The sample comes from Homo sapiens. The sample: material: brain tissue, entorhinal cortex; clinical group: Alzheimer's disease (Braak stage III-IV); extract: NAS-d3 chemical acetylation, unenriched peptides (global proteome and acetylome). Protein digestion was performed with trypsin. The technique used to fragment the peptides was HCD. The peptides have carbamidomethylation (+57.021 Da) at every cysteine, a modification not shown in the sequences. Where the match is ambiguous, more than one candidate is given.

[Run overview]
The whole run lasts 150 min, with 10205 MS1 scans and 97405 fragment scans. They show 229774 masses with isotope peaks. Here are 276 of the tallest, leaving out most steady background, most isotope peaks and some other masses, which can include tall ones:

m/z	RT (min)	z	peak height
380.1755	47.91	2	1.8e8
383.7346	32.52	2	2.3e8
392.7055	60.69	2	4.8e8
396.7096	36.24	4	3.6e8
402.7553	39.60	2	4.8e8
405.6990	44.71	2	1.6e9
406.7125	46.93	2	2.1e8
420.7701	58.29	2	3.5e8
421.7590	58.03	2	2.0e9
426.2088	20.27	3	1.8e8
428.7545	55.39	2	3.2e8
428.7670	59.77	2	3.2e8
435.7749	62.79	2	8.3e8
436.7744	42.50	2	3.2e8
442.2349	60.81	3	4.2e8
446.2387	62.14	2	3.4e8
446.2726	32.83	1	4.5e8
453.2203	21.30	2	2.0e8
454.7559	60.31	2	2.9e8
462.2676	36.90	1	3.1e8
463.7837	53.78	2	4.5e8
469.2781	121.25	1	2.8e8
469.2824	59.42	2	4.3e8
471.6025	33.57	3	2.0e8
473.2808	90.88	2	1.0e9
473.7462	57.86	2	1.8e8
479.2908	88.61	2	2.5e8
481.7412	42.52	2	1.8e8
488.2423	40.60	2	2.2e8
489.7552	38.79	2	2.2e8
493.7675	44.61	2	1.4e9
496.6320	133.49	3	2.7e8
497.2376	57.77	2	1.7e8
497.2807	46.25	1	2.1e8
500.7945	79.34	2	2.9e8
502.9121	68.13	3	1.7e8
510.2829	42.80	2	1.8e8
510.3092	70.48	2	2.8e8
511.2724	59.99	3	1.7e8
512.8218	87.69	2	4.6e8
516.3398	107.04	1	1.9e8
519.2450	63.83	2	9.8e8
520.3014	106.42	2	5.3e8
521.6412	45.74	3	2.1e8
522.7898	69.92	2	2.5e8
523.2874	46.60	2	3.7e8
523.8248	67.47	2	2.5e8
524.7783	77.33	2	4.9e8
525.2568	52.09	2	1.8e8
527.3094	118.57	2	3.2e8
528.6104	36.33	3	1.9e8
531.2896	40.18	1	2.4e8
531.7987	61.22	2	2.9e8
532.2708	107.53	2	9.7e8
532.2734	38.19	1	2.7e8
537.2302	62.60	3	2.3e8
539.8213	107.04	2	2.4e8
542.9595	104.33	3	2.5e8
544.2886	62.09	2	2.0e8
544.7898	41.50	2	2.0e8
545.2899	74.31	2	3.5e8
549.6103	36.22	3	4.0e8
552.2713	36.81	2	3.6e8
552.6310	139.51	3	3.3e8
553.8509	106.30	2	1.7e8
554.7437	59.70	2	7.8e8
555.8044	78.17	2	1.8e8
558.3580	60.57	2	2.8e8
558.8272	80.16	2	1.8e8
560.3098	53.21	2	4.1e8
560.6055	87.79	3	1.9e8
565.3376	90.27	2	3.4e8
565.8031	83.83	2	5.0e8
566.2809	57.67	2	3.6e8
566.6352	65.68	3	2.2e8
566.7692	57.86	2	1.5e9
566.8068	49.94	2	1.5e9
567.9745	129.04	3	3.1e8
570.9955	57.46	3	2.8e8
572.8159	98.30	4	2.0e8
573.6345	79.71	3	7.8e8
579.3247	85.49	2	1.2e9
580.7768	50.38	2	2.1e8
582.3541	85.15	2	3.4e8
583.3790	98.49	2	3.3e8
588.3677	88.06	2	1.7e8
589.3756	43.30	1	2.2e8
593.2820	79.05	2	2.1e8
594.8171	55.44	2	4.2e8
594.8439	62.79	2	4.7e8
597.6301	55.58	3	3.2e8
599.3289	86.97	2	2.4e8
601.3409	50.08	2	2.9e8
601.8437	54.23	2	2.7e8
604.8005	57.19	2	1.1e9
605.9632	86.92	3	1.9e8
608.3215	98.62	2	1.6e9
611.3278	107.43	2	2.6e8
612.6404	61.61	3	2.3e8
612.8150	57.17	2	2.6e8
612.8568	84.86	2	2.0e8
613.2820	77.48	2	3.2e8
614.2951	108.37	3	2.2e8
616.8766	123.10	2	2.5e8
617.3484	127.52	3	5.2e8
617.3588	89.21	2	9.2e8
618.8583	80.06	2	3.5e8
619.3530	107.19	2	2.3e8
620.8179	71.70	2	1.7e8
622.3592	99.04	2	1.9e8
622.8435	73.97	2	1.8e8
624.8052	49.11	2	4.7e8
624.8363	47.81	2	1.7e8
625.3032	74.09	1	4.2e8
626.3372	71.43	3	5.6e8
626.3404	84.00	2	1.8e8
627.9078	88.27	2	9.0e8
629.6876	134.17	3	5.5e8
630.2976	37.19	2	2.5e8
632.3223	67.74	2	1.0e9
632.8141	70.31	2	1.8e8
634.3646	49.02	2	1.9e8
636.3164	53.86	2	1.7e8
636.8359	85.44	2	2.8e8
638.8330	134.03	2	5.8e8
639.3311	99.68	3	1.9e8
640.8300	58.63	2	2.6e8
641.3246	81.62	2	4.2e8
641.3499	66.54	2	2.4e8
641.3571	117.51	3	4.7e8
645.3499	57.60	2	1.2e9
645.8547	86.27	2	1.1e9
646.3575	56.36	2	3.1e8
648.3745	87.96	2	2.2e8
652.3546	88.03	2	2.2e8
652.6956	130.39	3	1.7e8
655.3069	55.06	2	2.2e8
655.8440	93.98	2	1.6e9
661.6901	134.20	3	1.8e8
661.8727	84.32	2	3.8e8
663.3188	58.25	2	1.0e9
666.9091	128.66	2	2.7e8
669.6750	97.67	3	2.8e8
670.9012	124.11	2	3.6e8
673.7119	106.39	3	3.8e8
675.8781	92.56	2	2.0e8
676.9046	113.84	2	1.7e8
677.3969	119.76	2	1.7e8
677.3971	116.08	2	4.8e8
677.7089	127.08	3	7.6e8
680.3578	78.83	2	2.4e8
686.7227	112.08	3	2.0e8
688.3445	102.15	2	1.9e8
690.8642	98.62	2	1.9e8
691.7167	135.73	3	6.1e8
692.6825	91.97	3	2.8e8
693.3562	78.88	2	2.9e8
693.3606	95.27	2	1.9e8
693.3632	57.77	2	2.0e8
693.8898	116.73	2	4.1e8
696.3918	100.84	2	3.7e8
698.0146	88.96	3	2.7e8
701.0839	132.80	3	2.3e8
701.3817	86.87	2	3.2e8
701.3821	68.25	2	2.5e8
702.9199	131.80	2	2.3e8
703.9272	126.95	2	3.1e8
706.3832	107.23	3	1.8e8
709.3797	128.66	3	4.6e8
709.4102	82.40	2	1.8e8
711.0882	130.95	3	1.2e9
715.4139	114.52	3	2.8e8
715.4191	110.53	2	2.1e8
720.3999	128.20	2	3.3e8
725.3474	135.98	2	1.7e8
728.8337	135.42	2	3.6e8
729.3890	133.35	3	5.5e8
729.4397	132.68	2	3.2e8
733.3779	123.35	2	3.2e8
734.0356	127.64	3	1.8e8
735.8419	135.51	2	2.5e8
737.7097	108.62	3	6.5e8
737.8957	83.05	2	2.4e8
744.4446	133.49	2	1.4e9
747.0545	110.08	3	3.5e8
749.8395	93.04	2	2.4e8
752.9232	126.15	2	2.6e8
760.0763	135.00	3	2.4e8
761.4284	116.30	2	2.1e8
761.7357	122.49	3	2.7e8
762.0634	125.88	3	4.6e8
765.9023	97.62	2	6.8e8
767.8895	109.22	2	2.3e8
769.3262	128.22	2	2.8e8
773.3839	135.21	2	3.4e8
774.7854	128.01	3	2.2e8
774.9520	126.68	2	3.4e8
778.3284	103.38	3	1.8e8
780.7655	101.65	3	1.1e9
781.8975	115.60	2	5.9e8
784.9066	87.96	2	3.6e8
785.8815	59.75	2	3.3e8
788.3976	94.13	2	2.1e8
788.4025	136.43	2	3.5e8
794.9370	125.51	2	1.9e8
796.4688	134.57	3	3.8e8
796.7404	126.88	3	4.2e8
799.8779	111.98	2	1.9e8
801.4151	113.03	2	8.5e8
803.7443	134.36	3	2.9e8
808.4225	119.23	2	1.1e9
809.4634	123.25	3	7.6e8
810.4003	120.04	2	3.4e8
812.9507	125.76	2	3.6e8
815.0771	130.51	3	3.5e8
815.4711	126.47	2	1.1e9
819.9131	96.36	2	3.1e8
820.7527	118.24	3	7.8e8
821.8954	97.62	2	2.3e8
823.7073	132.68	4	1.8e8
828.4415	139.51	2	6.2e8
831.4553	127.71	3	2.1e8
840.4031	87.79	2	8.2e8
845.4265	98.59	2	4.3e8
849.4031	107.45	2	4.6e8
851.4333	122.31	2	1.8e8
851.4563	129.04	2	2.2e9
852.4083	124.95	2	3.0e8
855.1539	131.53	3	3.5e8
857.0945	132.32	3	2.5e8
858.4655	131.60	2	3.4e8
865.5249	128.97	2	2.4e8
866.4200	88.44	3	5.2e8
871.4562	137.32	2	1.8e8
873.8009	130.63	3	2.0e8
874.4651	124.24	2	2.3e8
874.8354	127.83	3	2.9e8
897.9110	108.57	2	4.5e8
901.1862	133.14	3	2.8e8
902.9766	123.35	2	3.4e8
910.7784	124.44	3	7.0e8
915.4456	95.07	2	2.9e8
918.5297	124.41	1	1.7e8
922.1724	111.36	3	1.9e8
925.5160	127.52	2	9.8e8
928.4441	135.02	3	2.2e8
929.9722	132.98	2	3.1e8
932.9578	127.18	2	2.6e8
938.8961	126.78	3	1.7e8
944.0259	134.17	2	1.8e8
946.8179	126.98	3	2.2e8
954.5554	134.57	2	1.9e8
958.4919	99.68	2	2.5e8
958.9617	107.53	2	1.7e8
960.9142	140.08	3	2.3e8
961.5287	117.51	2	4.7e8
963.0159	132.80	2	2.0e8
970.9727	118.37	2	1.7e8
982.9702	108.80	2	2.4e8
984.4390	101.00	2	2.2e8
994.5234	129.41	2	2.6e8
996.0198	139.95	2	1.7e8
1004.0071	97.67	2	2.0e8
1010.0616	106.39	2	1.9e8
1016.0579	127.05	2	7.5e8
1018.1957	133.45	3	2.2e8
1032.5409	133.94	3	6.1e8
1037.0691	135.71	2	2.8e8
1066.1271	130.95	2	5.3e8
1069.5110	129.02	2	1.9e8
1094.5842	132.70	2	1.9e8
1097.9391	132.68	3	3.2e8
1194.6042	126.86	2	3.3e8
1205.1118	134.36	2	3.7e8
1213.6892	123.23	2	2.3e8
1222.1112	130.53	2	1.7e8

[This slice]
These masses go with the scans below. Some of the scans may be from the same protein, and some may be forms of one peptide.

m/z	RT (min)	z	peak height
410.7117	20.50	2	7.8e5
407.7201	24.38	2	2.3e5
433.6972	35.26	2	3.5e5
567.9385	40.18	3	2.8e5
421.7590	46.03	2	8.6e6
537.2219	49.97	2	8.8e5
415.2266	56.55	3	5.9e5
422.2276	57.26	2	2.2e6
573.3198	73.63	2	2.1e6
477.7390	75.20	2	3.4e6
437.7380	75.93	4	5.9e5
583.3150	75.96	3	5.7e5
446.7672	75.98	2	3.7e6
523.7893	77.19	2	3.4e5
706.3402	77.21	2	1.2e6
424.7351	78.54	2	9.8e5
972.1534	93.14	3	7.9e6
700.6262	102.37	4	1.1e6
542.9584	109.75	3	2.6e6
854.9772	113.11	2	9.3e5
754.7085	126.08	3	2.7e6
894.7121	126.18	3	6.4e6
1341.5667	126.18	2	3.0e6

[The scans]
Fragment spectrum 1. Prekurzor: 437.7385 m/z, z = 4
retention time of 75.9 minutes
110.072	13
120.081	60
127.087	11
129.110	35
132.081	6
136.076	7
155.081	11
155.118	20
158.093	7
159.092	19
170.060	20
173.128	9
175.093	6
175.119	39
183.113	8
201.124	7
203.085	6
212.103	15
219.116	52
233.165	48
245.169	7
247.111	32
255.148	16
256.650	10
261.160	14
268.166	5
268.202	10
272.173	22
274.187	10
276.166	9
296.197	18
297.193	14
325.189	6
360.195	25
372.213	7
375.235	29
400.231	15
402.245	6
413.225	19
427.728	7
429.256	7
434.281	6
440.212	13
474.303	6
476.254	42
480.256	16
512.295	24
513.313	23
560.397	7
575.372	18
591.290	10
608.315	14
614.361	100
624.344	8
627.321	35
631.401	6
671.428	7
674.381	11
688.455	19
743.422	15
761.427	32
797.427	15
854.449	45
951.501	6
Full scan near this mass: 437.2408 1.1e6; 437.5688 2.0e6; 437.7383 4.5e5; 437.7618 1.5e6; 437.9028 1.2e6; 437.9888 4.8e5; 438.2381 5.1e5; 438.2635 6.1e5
Best candidate: MALQQHHLLSDVTVR
ID confidence: good, 90%
Marked peaks:
110.072 → immonium H
158.093 → y1-NH3+
175.093 → a2+
175.119 → y1+
203.085 → b2+
274.187 → y2+
375.235 → y3+
474.303 → y4+

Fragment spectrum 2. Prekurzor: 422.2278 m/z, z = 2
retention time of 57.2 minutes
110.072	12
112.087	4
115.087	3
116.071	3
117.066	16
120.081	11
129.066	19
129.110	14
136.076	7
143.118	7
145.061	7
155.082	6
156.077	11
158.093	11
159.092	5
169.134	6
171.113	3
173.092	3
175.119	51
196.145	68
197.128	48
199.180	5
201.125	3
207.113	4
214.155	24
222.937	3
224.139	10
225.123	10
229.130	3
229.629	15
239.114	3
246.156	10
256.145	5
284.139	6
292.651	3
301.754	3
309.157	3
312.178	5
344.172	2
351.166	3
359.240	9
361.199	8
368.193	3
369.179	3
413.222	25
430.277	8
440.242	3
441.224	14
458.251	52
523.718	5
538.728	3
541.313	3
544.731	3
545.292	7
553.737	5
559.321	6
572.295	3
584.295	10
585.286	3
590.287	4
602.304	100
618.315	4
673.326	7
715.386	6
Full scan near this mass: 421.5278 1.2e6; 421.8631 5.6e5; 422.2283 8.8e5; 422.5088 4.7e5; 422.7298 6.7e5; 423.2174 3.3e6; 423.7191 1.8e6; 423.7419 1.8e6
Best candidate: QLGSPWR
ID confidence: fair, 70%
Lower-ranked matches: QIGSPWR [speculative, 30%]
I/L variants: identical fragment masses.
Marked peaks (first sequence):
112.087 → immonium R-NH3
117.066 → int. GS-CO
143.118 → int. LG-CO
145.061 → int. GS
158.093 → y1-NH3+
159.092 → immonium W
171.113 → int. LG
175.119 → y1+
214.155 → a2+
224.139 → b2-H2O+
225.123 → b2-NH3+
256.145 → int. PW-CO
284.139 → int. PW
292.651 → y5-H2O++
344.172 → y2-NH3+
361.199 → y2+
368.193 → b4-H2O+
369.179 → b4-NH3+
413.222 → precursor-H2O++
440.242 → y3-H2O+
441.224 → y3-NH3+
458.251 → y3+
584.295 → y5-H2O+
585.286 → y5-NH3+
602.304 → y5+
715.386 → y6+

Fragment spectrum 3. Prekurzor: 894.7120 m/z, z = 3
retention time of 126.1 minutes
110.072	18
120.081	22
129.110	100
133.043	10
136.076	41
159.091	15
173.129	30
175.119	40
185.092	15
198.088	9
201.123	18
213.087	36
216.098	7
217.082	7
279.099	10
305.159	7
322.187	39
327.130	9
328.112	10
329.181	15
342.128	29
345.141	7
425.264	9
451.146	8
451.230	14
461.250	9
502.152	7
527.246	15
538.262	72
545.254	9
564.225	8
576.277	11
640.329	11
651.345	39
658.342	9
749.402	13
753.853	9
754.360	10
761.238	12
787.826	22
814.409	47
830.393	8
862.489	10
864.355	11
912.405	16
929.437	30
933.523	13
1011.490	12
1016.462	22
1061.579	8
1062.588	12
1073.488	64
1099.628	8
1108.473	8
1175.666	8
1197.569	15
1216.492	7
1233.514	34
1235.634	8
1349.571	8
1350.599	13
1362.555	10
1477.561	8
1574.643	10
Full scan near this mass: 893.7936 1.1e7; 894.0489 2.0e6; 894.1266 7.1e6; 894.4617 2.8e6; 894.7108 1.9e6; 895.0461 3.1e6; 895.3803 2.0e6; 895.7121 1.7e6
Best candidate: TVQSELGDYDPDECGSDYISEFR
ID confidence: firm, 99%
Marked peaks:
120.081 → immonium F
133.043 → immonium C(cam)
136.076 → immonium Y
173.129 → a2+
175.119 → y1+
185.092 → int. DP-CO
198.088 → int. QS-H2O
201.123 → b2+
213.087 → int. DP
216.098 → int. QS
217.082 → int. SE
279.099 → int. DY
305.159 → y2-NH3+
322.187 → y2+
327.130 → int. QSE-H2O
328.112 → int. DPD
329.181 → b3+
342.128 → int. PDE
345.141 → int. QSE
451.146 → int. GDYD
451.230 → y3+
527.246 → b5-H2O+
538.262 → y4+
545.254 → b5+
640.329 → b6-H2O+
651.345 → y5+
658.342 → b6+
787.826 → y13++
814.409 → y6+
830.393 → b8+
912.405 → y7-NH3+
929.437 → y7+
1016.462 → y8+
1073.488 → y9+
1108.473 → b10+
1216.492 → y10-NH3+
1233.514 → y10+
1362.555 → y11+
1574.643 → y13+

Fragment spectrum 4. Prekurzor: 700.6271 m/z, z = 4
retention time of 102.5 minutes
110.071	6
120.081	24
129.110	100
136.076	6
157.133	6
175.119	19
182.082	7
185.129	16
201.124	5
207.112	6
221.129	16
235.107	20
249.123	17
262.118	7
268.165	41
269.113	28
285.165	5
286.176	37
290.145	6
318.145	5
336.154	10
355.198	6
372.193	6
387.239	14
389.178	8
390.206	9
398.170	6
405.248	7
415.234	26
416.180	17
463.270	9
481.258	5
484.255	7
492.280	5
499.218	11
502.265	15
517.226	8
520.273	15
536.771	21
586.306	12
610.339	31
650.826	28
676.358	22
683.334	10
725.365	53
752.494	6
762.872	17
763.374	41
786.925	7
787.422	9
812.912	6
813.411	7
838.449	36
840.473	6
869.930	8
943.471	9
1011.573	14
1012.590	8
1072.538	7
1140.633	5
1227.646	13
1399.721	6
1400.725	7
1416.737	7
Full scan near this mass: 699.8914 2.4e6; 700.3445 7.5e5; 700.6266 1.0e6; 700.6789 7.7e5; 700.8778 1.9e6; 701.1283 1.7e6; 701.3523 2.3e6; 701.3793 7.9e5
Best candidate: unassigned

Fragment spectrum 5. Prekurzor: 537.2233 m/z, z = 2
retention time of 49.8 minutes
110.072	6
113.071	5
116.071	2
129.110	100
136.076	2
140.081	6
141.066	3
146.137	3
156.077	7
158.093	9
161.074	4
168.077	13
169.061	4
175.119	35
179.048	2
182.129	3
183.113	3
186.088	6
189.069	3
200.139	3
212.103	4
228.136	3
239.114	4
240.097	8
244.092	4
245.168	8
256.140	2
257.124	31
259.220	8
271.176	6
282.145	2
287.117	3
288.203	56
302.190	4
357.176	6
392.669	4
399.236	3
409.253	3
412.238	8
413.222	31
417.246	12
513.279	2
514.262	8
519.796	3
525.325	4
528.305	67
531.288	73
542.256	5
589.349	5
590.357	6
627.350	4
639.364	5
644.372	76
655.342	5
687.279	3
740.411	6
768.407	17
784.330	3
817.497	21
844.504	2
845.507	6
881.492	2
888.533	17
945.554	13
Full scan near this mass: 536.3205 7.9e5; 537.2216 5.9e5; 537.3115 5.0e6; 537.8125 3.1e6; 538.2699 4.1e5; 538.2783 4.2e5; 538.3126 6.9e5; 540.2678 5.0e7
Best candidate: GMTPAEAEMH
ID confidence: tentative, 40%
Lower-ranked matches: another sequence or form [tentative, 60%]
Marked peaks:
110.072 → immonium H
156.077 → y1+
161.074 → a2+
189.069 → b2+
287.117 → y2+
392.669 → y7++
687.279 → y6+
784.330 → y7+

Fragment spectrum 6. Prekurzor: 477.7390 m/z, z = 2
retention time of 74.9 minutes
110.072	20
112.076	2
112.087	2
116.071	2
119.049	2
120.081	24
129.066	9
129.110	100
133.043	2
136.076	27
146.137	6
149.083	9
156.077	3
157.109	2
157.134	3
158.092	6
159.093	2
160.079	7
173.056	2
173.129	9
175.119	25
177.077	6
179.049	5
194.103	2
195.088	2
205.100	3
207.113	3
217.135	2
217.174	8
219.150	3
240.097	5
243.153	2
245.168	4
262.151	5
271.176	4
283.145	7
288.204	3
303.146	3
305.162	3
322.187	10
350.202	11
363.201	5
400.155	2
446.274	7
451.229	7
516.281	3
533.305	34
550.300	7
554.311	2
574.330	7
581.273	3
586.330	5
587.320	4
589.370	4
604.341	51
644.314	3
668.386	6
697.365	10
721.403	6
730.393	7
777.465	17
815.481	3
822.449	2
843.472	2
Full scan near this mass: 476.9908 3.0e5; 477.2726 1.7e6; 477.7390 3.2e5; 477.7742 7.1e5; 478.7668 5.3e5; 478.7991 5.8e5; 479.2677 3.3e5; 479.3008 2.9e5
Best candidate: EQFVEFR
ID confidence: good, 90%
Marked peaks:
112.087 → immonium R-NH3
120.081 → immonium F
157.109 → y1-H2O+
158.092 → y1-NH3+
175.119 → y1+
240.097 → b2-H2O+
305.162 → y2-NH3+
322.187 → y2+
451.229 → y3+
550.300 → y4+
697.365 → y5+

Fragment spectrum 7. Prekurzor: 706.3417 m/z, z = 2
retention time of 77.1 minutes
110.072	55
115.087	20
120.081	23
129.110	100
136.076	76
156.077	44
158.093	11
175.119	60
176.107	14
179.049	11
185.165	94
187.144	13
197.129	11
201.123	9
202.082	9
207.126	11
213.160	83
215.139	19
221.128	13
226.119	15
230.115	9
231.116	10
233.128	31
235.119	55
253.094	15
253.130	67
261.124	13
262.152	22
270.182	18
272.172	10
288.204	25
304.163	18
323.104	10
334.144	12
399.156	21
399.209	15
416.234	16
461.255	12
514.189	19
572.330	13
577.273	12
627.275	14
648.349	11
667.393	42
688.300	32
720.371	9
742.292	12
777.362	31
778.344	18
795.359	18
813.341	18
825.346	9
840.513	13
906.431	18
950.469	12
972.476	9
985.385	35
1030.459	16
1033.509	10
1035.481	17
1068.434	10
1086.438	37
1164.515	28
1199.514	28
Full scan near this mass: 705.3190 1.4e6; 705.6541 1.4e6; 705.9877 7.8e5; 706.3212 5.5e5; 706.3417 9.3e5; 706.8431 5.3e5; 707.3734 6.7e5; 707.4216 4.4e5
Best candidate: IVITGDADIDHDQ
ID confidence: firm, 99%
Marked peaks:
110.072 → immonium H
185.165 → a2+
213.160 → b2+
399.156 → y3+
514.189 → y4+
627.275 → y5+
742.292 → y6+
813.341 → y7+
985.385 → y9+
1068.434 → y10-H2O+
1086.438 → y10+
1199.514 → y11+

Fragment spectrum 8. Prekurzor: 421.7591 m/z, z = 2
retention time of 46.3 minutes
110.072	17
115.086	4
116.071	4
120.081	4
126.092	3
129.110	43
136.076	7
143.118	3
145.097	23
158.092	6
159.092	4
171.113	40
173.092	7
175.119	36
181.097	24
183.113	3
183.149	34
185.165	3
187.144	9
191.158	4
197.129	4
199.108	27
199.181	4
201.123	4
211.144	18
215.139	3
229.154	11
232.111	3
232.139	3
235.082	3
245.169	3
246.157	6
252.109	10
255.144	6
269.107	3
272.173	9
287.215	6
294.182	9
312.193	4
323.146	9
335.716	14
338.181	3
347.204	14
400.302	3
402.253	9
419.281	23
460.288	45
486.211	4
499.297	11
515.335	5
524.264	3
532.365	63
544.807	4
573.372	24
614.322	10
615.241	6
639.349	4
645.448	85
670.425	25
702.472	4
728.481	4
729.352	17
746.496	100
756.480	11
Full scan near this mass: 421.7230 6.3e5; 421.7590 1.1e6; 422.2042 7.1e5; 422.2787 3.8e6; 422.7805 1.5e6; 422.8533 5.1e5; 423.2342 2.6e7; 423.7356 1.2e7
Best candidate: TAPLIATR
ID confidence: fair, 80%
Lower-ranked matches: another sequence or form [speculative, 20%]
Marked peaks:
145.097 → a2+
158.092 → y1-NH3+
173.092 → b2+
175.119 → y1+
335.716 → y6++
347.204 → y3+
460.288 → y4+
573.372 → y5+
670.425 → y6+

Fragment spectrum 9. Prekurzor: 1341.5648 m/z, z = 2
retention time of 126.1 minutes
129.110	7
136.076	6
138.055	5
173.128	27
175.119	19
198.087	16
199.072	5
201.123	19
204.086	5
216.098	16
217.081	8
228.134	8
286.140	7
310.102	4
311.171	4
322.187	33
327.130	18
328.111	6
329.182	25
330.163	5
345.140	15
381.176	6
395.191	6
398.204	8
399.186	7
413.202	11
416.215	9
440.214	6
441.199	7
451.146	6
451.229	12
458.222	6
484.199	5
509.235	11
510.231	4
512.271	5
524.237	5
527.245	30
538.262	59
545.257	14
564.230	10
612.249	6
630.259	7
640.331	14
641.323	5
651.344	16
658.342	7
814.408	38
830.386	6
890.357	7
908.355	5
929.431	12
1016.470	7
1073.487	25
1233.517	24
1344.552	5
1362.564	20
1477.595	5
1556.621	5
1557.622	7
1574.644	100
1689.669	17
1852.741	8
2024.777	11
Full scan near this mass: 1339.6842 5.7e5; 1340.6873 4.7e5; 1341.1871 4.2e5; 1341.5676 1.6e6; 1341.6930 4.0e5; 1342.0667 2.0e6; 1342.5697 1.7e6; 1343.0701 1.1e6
Same neutral mass as scan 3, at another charge and at about the same time. Shared peaks include that scan's y5+, y6+, y7+, y8+, y9+, y10+, y11+ and y13+.
Best candidate: TVQSELGDYDPDECGSDYISEFR
ID confidence: firm, 99%
Marked peaks:
136.076 → immonium Y
173.128 → a2+
175.119 → y1+
198.087 → int. QS-H2O
199.072 → int. SE-H2O
201.123 → b2+
216.098 → int. QS
217.081 → int. SE
228.134 → int. VQ
286.140 → int. LGD
311.171 → b3-H2O+
322.187 → y2+
327.130 → int. QSE-H2O
328.111 → int. DPD
329.182 → b3+
330.163 → int. SEL
345.140 → int. QSE
398.204 → b4-H2O+
399.186 → b4-NH3+
416.215 → b4+
451.146 → int. GDYD
451.229 → y3+
458.222 → int. QSEL
527.245 → b5-H2O+
538.262 → y4+
545.257 → b5+
640.331 → b6-H2O+
651.344 → y5+
658.342 → b6+
814.408 → y6+
830.386 → b8+
929.431 → y7+
1016.470 → y8+
1073.487 → y9+
1233.517 → y10+
1344.552 → y11-H2O+
1362.564 → y11+
1477.595 → y12+
1556.621 → y13-H2O+
1557.622 → y13-NH3+
1574.644 → y13+
1689.669 → y14+
1852.741 → y15+
2024.777 → y17+

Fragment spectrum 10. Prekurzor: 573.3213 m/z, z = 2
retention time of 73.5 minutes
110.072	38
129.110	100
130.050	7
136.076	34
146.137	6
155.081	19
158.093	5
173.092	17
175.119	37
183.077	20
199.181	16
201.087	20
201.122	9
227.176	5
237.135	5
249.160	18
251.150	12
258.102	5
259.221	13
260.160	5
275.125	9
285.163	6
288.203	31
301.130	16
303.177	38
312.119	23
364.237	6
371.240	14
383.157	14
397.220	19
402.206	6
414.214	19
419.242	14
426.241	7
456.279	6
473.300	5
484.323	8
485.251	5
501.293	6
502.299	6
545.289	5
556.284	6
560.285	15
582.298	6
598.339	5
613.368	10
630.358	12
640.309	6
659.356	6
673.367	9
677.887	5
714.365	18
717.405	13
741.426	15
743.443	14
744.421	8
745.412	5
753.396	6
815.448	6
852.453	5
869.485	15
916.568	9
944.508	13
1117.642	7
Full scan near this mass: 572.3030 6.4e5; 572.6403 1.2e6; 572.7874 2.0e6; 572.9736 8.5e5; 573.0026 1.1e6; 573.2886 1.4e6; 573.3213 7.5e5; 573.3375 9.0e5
Best candidate: YLQQELPVR
ID confidence: firm, 99%
Marked peaks:
136.076 → immonium Y
158.093 → y1-NH3+
175.119 → y1+
249.160 → a2+
371.240 → y3+
426.241 → y7-H2O++
484.323 → y4+
613.368 → y5+
741.426 → y6+
852.453 → y7-NH3+
869.485 → y7+

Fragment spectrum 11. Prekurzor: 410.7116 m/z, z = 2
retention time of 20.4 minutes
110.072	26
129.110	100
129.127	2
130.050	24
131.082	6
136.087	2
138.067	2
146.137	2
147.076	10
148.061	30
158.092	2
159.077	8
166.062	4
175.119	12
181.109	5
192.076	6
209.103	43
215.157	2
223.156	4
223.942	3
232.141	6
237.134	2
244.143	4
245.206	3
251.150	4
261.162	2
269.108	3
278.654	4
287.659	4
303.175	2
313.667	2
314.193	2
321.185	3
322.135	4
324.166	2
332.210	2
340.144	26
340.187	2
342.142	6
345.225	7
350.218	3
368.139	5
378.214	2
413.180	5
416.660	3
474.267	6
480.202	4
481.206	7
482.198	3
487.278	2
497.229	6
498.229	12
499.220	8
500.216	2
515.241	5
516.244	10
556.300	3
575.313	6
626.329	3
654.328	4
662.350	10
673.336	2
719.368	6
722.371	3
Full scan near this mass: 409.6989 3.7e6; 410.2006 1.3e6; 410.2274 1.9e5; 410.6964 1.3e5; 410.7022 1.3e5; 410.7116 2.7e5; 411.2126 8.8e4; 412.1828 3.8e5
Best candidate: TGSTEIGR
ID confidence: good, 90%
Marked peaks:
131.082 → a2+
158.092 → y1-NH3+
159.077 → b2+
175.119 → y1+
232.141 → y2+
345.225 → y3+
474.267 → y4+
575.313 → y5+
662.350 → y6+
719.368 → y7+

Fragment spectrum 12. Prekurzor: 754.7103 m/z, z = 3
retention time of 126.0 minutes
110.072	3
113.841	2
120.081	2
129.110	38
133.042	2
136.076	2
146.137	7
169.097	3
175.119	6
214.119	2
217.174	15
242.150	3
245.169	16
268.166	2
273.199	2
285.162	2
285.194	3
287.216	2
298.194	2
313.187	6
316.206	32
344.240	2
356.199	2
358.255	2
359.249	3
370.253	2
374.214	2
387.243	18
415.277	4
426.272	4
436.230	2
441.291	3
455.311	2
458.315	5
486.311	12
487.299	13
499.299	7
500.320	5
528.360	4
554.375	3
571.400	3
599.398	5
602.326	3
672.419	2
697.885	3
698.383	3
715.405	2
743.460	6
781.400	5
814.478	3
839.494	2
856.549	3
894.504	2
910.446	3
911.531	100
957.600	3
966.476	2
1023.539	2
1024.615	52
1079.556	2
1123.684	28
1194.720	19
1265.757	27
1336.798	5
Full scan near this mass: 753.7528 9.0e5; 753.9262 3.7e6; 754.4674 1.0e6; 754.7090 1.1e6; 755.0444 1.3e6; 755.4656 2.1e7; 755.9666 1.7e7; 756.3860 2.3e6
Best candidate: none found

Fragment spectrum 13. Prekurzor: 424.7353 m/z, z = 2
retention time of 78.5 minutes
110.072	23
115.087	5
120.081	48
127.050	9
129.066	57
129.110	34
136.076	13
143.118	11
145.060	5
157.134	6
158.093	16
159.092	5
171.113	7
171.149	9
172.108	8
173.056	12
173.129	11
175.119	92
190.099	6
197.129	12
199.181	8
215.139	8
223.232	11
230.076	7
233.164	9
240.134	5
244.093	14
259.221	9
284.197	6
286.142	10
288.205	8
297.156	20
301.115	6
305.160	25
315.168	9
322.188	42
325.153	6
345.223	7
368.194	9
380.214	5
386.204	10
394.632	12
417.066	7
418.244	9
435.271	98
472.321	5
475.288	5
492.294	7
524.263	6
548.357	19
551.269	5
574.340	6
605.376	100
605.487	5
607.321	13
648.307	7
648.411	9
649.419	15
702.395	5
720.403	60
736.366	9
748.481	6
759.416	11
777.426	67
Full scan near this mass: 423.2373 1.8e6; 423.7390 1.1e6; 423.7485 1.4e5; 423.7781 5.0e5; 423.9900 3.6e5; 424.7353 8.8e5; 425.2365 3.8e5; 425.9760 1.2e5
Best candidate: AGDGLLFR
ID confidence: firm, 99%
Marked peaks:
120.081 → immonium F
129.066 → b2+
143.118 → int. GL-CO
145.060 → int. GD-CO
158.093 → y1-NH3+
171.113 → int. GL
173.056 → int. GD
175.119 → y1+
230.076 → int. GDG
244.093 → b3+
284.197 → int. GLL
286.142 → int. DGL
301.115 → b4+
305.160 → y2-NH3+
322.188 → y2+
380.214 → y7-H2O++
418.244 → y3-NH3+
435.271 → y3+
548.357 → y4+
605.376 → y5+
702.395 → y6-H2O+
720.403 → y6+
759.416 → y7-H2O+
777.426 → y7+

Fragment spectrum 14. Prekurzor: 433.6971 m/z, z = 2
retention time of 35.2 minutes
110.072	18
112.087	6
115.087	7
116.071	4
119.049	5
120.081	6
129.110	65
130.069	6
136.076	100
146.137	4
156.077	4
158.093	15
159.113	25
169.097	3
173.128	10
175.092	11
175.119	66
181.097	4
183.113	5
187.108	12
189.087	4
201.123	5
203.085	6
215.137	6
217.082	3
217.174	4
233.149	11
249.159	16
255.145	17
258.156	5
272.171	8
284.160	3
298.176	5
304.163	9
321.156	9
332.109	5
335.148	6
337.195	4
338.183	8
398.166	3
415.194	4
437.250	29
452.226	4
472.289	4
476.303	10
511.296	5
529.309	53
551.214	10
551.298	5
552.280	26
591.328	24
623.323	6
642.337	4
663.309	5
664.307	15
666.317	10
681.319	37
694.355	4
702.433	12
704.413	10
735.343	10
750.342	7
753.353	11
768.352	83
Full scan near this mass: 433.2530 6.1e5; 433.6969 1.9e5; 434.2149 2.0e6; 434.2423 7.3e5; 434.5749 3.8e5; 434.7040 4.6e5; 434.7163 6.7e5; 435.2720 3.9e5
Best candidate: MALSECR
ID confidence: firm, 98%
Marked peaks:
112.087 → immonium R-NH3
158.093 → y1-NH3+
175.092 → a2+
175.119 → y1+
203.085 → b2+
335.148 → y2+
551.214 → y4+
664.307 → y5+
735.343 → y6+
Probably co-isolated: VSEDVYR (2+, m/z 434.22): b2+ 187.108, y2+ 338.183, y3+ 437.250, y4+ 552.280, y5+ 681.319, y6+ 768.352

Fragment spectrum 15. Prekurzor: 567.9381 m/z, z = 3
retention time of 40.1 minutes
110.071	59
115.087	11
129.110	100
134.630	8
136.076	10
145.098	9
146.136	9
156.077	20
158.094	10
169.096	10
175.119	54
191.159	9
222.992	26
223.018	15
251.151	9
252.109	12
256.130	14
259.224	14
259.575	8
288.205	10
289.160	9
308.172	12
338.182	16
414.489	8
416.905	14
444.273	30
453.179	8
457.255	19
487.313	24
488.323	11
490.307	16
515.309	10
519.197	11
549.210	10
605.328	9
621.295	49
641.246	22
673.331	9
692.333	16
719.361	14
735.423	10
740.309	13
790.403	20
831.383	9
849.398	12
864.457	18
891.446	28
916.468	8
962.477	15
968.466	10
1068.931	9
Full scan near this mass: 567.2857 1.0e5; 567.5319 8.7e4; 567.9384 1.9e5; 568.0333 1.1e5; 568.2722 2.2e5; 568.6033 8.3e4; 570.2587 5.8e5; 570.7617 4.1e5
Best candidate: HNCTQVATANDTTLR
ID confidence: firm, 99%
Marked peaks:
110.071 → immonium H
158.094 → y1-NH3+
175.119 → y1+
252.109 → b2+
288.205 → y2+
490.307 → y4+
605.328 → y5+
641.246 → b5+
719.361 → y6+
740.309 → b6+
790.403 → y7+
891.446 → y8+
962.477 → y9+

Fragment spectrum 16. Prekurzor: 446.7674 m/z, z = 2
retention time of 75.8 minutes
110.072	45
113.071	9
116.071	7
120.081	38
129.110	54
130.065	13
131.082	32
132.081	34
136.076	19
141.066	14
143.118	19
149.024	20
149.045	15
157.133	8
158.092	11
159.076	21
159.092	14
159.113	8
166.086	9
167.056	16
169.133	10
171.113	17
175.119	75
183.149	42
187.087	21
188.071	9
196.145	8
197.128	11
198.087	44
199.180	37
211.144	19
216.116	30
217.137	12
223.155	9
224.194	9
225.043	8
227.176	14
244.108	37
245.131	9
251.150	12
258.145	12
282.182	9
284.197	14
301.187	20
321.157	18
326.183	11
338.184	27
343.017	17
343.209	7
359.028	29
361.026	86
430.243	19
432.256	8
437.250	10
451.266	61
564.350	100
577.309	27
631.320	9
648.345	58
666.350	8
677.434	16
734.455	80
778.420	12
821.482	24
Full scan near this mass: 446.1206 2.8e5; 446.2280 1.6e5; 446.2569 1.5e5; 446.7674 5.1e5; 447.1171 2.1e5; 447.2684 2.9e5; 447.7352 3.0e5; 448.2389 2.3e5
Best candidate: ASGLLIYR
ID confidence: firm, 99%
Marked peaks:
131.082 → a2+
136.076 → immonium Y
141.066 → b2-H2O+
158.092 → y1-NH3+
159.076 → b2+
175.119 → y1+
198.087 → b3-H2O+
258.145 → int. SGL
284.197 → int. GLL
321.157 → y2-NH3+
338.184 → y2+
451.266 → y3+
564.350 → y4+
677.434 → y5+
734.455 → y6+
821.482 → y7+

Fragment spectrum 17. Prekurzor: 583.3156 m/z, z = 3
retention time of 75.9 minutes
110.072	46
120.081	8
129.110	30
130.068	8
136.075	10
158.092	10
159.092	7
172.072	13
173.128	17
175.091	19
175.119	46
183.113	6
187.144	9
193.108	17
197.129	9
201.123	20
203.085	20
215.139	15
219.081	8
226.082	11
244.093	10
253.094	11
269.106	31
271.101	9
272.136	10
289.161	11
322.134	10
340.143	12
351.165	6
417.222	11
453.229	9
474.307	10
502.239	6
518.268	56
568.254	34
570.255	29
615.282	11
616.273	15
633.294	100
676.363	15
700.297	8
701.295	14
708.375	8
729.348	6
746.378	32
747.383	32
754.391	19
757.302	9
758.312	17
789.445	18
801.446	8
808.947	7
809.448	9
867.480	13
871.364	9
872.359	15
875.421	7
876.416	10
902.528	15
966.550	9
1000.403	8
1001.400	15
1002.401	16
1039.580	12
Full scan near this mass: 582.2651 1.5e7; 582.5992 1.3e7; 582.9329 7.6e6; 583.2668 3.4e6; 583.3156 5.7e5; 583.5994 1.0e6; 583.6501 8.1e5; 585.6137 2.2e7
The same neutral mass as scan 1, at another charge and at about the same time. The peaks in common include that scan's b2+, y1+ and y4+.
Best candidate: MALQQHHLLSDVTVR
ID confidence: firm, 99%
Marked peaks:
110.072 → immonium H
158.092 → y1-NH3+
175.091 → a2+
175.119 → y1+
203.085 → b2+
474.307 → y4+
676.363 → y6+
708.375 → y12-NH3++
789.445 → y7+
808.947 → y14++
809.448 → y14++ 13C
902.528 → y8+
1039.580 → y9+

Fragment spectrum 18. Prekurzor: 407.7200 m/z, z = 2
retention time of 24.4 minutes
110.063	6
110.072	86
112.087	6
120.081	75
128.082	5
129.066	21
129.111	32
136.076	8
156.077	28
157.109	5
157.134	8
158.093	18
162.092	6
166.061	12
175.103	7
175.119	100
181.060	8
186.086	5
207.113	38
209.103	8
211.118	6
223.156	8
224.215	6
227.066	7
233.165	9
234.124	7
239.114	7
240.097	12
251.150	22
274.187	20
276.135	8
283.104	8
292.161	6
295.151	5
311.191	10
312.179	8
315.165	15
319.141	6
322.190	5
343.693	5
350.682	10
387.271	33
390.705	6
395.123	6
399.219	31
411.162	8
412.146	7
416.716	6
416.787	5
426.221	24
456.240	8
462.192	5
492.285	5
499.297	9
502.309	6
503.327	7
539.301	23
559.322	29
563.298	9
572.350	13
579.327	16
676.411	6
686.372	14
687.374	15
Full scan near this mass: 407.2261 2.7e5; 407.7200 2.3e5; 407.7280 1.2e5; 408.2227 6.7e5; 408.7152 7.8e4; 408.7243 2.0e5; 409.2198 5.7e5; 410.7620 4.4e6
Best candidate: GAFLNHR
ID confidence: good, 95%
Marked peaks:
110.072 → immonium H
112.087 → immonium R-NH3
120.081 → immonium F
129.066 → b2+
157.109 → y1-H2O+
158.093 → y1-NH3+
175.119 → y1+
276.135 → b3+
295.151 → y2-NH3+
312.179 → y2+
343.693 → y5++
426.221 → y3+
539.301 → y4+
686.372 → y5+

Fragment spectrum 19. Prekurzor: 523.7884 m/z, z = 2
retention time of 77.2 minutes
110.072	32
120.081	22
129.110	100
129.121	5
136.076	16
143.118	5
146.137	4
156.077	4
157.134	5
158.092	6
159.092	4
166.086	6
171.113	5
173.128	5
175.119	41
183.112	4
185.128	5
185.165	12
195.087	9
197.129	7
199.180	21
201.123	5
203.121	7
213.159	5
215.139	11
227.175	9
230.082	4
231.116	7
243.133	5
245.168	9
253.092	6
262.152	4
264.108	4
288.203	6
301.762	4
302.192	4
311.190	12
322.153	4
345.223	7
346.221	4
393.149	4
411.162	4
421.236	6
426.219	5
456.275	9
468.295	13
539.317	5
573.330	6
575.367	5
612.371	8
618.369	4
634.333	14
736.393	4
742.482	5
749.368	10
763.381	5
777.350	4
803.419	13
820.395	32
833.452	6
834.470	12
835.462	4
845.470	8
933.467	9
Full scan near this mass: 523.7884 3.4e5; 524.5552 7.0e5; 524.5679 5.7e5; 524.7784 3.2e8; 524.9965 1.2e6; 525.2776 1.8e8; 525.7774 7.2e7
Best candidate: LLADQMISR
ID confidence: firm, 99%
Marked peaks:
158.092 → y1-NH3+
175.119 → y1+
199.180 → a2+
227.175 → b2+
262.152 → y2+
634.333 → y5+
749.368 → y6+
820.395 → y7+
933.467 → y8+

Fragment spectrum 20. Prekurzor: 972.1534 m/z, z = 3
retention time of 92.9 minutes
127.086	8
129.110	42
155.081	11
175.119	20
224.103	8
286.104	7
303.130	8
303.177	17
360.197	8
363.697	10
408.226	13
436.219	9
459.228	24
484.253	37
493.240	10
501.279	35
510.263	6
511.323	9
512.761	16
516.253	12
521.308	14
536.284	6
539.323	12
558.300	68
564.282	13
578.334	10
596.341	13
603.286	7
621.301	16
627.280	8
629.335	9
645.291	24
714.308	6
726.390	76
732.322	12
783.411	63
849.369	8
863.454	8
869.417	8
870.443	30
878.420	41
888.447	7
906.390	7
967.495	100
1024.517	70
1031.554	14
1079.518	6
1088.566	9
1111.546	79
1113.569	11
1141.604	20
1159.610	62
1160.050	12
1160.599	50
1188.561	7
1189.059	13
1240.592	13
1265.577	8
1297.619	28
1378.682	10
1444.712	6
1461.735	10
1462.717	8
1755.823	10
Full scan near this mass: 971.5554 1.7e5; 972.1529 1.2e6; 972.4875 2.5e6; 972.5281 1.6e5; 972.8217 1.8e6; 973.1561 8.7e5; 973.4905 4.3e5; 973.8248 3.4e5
Best candidate: GLTGPIGPP[Oxidation]GPAGANGEKGEVGP[Oxidation]P[Oxidation]GP[Oxidation]AGSAGAR
ID confidence: speculative, 35%
Lower-ranked matches: another sequence or form [fair, 65%]
Marked peaks:
175.119 → y1+
303.177 → y3+
408.226 → b5-H2O+
436.219 → int. PP[Oxidation]GPA
493.240 → y11++
511.323 → a6+
521.308 → b6-H2O+
539.323 → b6+
578.334 → b7-H2O+
596.341 → b7+
863.454 → b10+
869.417 → y19-H2O++
878.420 → y19++
1031.554 → b12+
1088.566 → b13+
1141.604 → b14-H2O+
1159.610 → b14+
1160.050 → y26++
1188.561 → y27++
1189.059 → y27++ 13C
1297.619 → b30-H2O++
1755.823 → y19+

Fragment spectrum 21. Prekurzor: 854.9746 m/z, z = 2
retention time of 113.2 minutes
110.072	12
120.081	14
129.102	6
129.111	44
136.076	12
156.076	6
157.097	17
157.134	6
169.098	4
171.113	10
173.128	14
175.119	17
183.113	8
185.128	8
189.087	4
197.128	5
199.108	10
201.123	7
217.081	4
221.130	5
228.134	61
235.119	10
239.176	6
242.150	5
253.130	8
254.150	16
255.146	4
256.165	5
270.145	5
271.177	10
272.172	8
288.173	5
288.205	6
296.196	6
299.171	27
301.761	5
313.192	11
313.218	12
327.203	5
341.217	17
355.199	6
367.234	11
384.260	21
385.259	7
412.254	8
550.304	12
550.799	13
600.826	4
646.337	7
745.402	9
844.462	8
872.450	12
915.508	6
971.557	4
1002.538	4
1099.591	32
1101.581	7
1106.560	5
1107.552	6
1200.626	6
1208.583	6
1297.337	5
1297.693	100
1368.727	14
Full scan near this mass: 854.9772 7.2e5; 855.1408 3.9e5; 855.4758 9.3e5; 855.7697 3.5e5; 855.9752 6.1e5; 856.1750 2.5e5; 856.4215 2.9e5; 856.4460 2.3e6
Best candidate: GVALAPTPSAVVCTLPR
ID confidence: firm, 99%
Marked peaks:
129.102 → a2+
157.097 → b2+
157.134 → int. AL-CO
169.098 → int. AP
171.113 → int. VA
175.119 → y1+
185.128 → int. AL
199.108 → int. PT
228.134 → b3+
255.146 → y2-NH3+
256.165 → int. ALA
270.145 → int. APT
272.172 → y2+
341.217 → b4+
355.199 → int. PSAV
384.260 → a5+
385.259 → y3+
412.254 → b5+
550.304 → y10++
600.826 → y11++
646.337 → y5+
745.402 → y6+
844.462 → y7+
915.508 → y8+
1002.538 → y9+
1099.591 → y10+
1200.626 → y11+
1297.693 → y12+
1368.727 → y13+

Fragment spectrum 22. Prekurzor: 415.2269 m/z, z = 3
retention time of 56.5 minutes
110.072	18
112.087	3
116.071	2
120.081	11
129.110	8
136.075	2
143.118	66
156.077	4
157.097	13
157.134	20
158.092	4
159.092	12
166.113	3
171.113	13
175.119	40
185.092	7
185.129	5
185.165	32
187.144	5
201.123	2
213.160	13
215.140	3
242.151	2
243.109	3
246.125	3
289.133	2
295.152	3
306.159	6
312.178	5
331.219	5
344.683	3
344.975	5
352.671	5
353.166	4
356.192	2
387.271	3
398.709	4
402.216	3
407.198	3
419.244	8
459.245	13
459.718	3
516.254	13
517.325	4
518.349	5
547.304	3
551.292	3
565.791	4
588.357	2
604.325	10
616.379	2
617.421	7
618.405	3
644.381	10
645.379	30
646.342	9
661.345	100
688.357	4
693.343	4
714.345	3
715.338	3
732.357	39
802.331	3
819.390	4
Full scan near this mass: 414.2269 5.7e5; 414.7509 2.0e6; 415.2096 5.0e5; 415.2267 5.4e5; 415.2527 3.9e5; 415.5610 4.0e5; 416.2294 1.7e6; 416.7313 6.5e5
Best candidate: LVLVDEEDRR
ID confidence: firm, 99%
Marked peaks:
112.087 → immonium R-NH3
158.092 → y1-NH3+
166.113 → y2++
175.119 → y1+
185.165 → a2+
213.160 → b2+
331.219 → y2+
352.671 → y5++
459.718 → y7++
516.254 → y8++
565.791 → y9++
802.331 → y6-NH3+

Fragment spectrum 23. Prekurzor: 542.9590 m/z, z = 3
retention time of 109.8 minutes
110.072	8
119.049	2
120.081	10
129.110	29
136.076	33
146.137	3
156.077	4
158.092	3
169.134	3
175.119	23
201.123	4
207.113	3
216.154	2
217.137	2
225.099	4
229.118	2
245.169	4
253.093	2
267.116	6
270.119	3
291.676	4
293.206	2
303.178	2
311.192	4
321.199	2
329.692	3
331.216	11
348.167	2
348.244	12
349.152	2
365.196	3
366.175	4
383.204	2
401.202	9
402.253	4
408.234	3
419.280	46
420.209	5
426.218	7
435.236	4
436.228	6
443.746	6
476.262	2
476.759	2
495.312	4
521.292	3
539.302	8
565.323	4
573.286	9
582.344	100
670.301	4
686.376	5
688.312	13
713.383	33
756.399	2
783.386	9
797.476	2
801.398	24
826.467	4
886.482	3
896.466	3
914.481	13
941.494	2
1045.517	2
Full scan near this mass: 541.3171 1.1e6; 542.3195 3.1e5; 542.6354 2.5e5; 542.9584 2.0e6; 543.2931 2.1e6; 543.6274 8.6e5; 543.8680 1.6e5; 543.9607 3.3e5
Best candidate: not identified

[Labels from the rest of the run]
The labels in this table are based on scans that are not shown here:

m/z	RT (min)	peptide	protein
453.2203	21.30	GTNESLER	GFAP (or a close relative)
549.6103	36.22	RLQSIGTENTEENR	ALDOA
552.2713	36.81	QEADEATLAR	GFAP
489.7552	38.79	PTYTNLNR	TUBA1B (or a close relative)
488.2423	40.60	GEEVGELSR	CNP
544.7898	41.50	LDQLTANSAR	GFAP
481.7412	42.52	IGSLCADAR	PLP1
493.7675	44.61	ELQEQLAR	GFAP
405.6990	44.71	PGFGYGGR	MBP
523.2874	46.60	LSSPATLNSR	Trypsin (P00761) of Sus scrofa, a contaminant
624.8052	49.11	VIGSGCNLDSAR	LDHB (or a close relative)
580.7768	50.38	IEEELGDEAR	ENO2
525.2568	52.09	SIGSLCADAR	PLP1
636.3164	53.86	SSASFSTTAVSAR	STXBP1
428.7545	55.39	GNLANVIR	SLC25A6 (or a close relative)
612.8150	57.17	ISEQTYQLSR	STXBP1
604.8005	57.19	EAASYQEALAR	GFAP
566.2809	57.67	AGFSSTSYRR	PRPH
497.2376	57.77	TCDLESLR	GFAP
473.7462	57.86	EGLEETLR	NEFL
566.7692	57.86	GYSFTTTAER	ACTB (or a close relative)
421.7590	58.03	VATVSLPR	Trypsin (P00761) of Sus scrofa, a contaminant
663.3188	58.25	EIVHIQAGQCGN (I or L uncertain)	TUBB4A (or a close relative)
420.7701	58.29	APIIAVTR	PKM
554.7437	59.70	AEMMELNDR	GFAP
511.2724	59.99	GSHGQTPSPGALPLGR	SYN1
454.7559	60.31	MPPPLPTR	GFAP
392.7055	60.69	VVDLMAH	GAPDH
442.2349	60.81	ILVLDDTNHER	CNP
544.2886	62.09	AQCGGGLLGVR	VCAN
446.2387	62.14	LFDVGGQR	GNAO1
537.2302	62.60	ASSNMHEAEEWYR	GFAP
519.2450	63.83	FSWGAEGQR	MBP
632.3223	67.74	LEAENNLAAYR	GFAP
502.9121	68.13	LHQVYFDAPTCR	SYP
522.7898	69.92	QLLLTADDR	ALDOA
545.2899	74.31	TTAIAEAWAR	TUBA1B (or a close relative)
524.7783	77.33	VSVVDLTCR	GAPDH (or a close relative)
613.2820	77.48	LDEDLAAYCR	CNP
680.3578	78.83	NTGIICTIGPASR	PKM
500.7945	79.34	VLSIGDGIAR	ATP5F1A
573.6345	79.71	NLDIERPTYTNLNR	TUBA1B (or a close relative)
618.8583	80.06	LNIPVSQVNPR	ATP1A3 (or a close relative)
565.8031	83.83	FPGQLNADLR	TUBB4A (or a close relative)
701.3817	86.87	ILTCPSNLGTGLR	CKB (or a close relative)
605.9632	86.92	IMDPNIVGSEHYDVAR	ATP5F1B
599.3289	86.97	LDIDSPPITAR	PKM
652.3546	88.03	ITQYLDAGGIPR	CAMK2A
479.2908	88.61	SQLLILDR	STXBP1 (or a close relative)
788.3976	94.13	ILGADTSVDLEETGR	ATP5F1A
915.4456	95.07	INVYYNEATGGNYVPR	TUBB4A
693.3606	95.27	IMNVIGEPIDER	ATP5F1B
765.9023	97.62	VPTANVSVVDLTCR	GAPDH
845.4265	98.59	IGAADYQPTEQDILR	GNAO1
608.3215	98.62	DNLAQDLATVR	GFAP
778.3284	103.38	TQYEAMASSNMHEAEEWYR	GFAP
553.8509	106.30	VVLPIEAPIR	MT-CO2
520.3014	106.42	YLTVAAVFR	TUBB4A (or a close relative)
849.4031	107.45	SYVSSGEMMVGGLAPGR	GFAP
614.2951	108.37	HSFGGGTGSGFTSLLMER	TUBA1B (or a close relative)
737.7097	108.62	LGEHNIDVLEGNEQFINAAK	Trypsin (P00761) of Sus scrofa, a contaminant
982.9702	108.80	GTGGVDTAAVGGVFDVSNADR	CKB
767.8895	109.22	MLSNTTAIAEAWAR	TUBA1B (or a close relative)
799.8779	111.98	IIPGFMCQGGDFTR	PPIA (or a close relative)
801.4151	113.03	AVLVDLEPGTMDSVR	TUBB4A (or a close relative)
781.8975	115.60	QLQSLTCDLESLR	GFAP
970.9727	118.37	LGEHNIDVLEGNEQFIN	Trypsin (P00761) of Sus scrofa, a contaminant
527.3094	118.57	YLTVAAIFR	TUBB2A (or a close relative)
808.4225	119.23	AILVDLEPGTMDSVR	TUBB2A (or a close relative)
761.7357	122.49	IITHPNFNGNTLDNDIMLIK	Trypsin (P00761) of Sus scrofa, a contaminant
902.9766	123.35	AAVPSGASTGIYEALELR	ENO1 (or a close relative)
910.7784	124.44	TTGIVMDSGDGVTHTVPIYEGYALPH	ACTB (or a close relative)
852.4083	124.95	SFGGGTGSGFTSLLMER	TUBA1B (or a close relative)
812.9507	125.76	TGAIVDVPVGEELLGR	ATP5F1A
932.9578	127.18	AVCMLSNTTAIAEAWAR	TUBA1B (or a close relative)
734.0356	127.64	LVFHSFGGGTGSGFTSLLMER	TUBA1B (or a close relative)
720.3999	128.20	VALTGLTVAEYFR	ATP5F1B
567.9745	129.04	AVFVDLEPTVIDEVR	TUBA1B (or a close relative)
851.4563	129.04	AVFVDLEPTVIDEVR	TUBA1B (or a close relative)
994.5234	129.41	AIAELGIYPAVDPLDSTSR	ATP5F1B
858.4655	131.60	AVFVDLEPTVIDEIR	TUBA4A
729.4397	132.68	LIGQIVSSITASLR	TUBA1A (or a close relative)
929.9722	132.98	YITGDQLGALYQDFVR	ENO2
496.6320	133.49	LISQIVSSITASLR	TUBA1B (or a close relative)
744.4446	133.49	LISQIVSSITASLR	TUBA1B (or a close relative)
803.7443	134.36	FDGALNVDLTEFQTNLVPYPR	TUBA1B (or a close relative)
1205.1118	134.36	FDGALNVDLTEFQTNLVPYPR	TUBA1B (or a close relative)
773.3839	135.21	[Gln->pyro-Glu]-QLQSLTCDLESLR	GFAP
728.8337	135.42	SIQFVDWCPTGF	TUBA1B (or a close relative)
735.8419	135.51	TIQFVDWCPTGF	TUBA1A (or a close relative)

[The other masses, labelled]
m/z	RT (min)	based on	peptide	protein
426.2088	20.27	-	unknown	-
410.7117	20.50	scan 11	TGSTEIGR	ALDH2
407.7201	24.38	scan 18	GAFLNHR	TOMM40
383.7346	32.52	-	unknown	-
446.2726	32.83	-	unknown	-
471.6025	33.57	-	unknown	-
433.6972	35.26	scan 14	MALSECR	RPTOR
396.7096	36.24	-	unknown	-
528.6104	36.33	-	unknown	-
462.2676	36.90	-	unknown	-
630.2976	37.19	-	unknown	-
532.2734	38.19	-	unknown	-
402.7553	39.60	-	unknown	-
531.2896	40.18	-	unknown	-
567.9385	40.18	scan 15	HNCTQVATANDTTLR	EIPR1
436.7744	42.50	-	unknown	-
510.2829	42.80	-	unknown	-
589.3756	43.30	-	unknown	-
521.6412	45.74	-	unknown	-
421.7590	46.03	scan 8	TAPLIATR (uncertain)	SNTA1, if the peptide is right
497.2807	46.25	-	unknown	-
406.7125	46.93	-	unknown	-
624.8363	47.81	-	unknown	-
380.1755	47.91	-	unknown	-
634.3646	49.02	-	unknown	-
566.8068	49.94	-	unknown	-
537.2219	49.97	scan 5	GMTPAEAEMH (only a guess)	EPB41L3, if the peptide is right
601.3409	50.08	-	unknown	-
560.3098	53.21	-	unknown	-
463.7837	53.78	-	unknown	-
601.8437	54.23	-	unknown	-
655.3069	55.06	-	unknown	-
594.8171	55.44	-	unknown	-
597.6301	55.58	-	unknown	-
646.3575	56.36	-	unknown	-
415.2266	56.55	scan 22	LVLVDEEDRR	VPS26A
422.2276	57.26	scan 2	QLGSPWR (I or L uncertain)	ALDH2 (or a close relative)
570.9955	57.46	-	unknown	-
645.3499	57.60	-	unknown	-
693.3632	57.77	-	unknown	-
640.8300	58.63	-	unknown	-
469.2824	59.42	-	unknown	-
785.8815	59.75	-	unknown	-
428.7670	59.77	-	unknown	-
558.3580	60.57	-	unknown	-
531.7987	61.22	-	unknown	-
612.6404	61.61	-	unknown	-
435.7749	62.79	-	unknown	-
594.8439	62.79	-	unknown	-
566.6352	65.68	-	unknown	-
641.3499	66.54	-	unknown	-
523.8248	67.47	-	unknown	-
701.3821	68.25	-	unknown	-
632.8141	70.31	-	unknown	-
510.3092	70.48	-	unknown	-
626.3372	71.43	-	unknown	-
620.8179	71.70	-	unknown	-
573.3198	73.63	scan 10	YLQQELPVR	BCKDK
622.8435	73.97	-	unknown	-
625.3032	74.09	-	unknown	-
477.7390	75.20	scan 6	EQFVEFR	CALU
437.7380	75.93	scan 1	MALQQHHLLSDVTVR	AVL9
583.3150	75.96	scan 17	MALQQHHLLSDVTVR	AVL9
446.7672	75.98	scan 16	ASGLLIYR	EPB41L3
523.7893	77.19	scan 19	LLADQMISR	CSNK1D (or a close relative)
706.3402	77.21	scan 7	IVITGDADIDHDQ	EPB41L3 (or a close relative)
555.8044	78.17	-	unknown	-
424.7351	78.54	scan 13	AGDGLLFR	SLC7A14
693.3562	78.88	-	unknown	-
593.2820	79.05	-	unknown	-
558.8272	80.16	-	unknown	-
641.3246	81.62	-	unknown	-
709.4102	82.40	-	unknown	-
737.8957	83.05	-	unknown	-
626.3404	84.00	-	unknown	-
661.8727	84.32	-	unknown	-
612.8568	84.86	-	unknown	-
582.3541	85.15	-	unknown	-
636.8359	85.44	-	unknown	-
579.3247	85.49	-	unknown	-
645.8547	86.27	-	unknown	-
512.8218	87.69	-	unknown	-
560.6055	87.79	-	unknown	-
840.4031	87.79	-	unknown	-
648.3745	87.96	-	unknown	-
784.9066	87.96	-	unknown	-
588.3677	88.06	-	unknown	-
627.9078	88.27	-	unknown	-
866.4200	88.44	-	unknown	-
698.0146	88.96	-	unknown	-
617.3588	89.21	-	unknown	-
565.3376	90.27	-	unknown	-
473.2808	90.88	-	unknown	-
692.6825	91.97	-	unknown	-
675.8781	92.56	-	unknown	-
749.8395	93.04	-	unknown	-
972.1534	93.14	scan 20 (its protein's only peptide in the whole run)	GLTGPIGPP[Oxidation]GPAGANGEKGEVGP[Oxidation]P[Oxidation]GP[Oxidation]AGSAGAR (only a guess)	COL2A1, if the peptide is right (rests on one peptide)
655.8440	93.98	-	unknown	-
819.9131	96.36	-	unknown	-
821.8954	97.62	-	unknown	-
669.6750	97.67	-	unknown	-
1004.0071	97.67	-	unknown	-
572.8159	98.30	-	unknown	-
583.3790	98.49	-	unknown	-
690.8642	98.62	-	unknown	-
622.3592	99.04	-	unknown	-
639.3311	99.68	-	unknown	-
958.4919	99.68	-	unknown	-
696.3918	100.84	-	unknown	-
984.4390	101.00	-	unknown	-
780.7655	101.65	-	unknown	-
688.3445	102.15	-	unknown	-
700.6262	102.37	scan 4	unknown	-
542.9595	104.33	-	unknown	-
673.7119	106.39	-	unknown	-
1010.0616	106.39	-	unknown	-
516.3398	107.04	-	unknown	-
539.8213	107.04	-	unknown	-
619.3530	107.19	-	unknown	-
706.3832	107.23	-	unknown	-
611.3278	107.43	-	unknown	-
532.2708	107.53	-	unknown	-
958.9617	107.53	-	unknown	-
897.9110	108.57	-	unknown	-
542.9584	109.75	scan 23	unknown	-
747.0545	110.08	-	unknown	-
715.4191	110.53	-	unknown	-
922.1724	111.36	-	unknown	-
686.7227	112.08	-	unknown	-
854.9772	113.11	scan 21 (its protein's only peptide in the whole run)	GVALAPTPSAVVCTLPR	PLCL2 (rests on one peptide)
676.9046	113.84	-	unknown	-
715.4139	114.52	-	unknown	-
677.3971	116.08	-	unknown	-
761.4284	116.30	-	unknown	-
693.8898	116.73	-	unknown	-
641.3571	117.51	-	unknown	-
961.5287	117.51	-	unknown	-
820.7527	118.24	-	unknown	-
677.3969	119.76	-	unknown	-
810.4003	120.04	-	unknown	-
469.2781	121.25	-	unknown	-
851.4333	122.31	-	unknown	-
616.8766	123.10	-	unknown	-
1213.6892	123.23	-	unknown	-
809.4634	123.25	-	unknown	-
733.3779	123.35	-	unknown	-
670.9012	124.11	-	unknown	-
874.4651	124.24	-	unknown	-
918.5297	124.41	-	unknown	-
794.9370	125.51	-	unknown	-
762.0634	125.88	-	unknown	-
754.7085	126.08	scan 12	unknown	-
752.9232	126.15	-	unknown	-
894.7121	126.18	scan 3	TVQSELGDYDPDECGSDYISEFR	EPB41L3
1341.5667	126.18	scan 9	TVQSELGDYDPDECGSDYISEFR	EPB41L3
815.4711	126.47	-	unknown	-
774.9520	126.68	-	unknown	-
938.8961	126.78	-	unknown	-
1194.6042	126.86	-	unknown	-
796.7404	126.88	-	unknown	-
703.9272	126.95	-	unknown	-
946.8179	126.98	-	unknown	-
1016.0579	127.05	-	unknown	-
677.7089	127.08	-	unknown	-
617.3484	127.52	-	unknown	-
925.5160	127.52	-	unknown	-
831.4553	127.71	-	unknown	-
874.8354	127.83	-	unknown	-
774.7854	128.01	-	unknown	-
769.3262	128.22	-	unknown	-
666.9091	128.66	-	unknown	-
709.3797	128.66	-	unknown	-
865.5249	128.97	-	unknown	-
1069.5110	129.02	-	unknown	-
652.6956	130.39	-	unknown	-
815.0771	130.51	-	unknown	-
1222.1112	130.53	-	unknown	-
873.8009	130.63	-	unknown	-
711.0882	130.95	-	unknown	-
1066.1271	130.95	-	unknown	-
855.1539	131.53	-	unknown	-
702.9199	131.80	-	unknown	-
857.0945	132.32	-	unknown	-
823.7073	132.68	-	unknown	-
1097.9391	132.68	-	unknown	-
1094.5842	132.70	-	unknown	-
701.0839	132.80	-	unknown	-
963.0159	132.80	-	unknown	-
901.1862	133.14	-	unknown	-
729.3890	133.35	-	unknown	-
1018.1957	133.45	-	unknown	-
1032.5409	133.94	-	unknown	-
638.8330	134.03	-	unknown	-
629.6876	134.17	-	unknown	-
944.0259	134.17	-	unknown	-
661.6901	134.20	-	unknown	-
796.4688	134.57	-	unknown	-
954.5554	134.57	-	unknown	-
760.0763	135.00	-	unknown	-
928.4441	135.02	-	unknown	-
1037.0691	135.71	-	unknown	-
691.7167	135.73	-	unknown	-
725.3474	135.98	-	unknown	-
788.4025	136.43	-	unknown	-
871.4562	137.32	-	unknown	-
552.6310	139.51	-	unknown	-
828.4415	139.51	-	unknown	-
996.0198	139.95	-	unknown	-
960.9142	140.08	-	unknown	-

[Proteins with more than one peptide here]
- Scans 2 and 11: 2 peptides of Aldehyde dehydrogenase, mitochondrial (ALDH2, P05091). These scans cover residues 88-94 and 261-268 of its 517 residues. 1 of the peptides could also come from a close relative.
- Scans 3, 7, 9 and 16: 3 peptides of Band 4.1-like protein 3 (EPB41L3, Q9Y2J2). These scans cover residues 232-254, 317-324 and 1039-1051 of its 1087 residues. 1 of the peptides could also come from a close relative. Scan 5 may belong here too.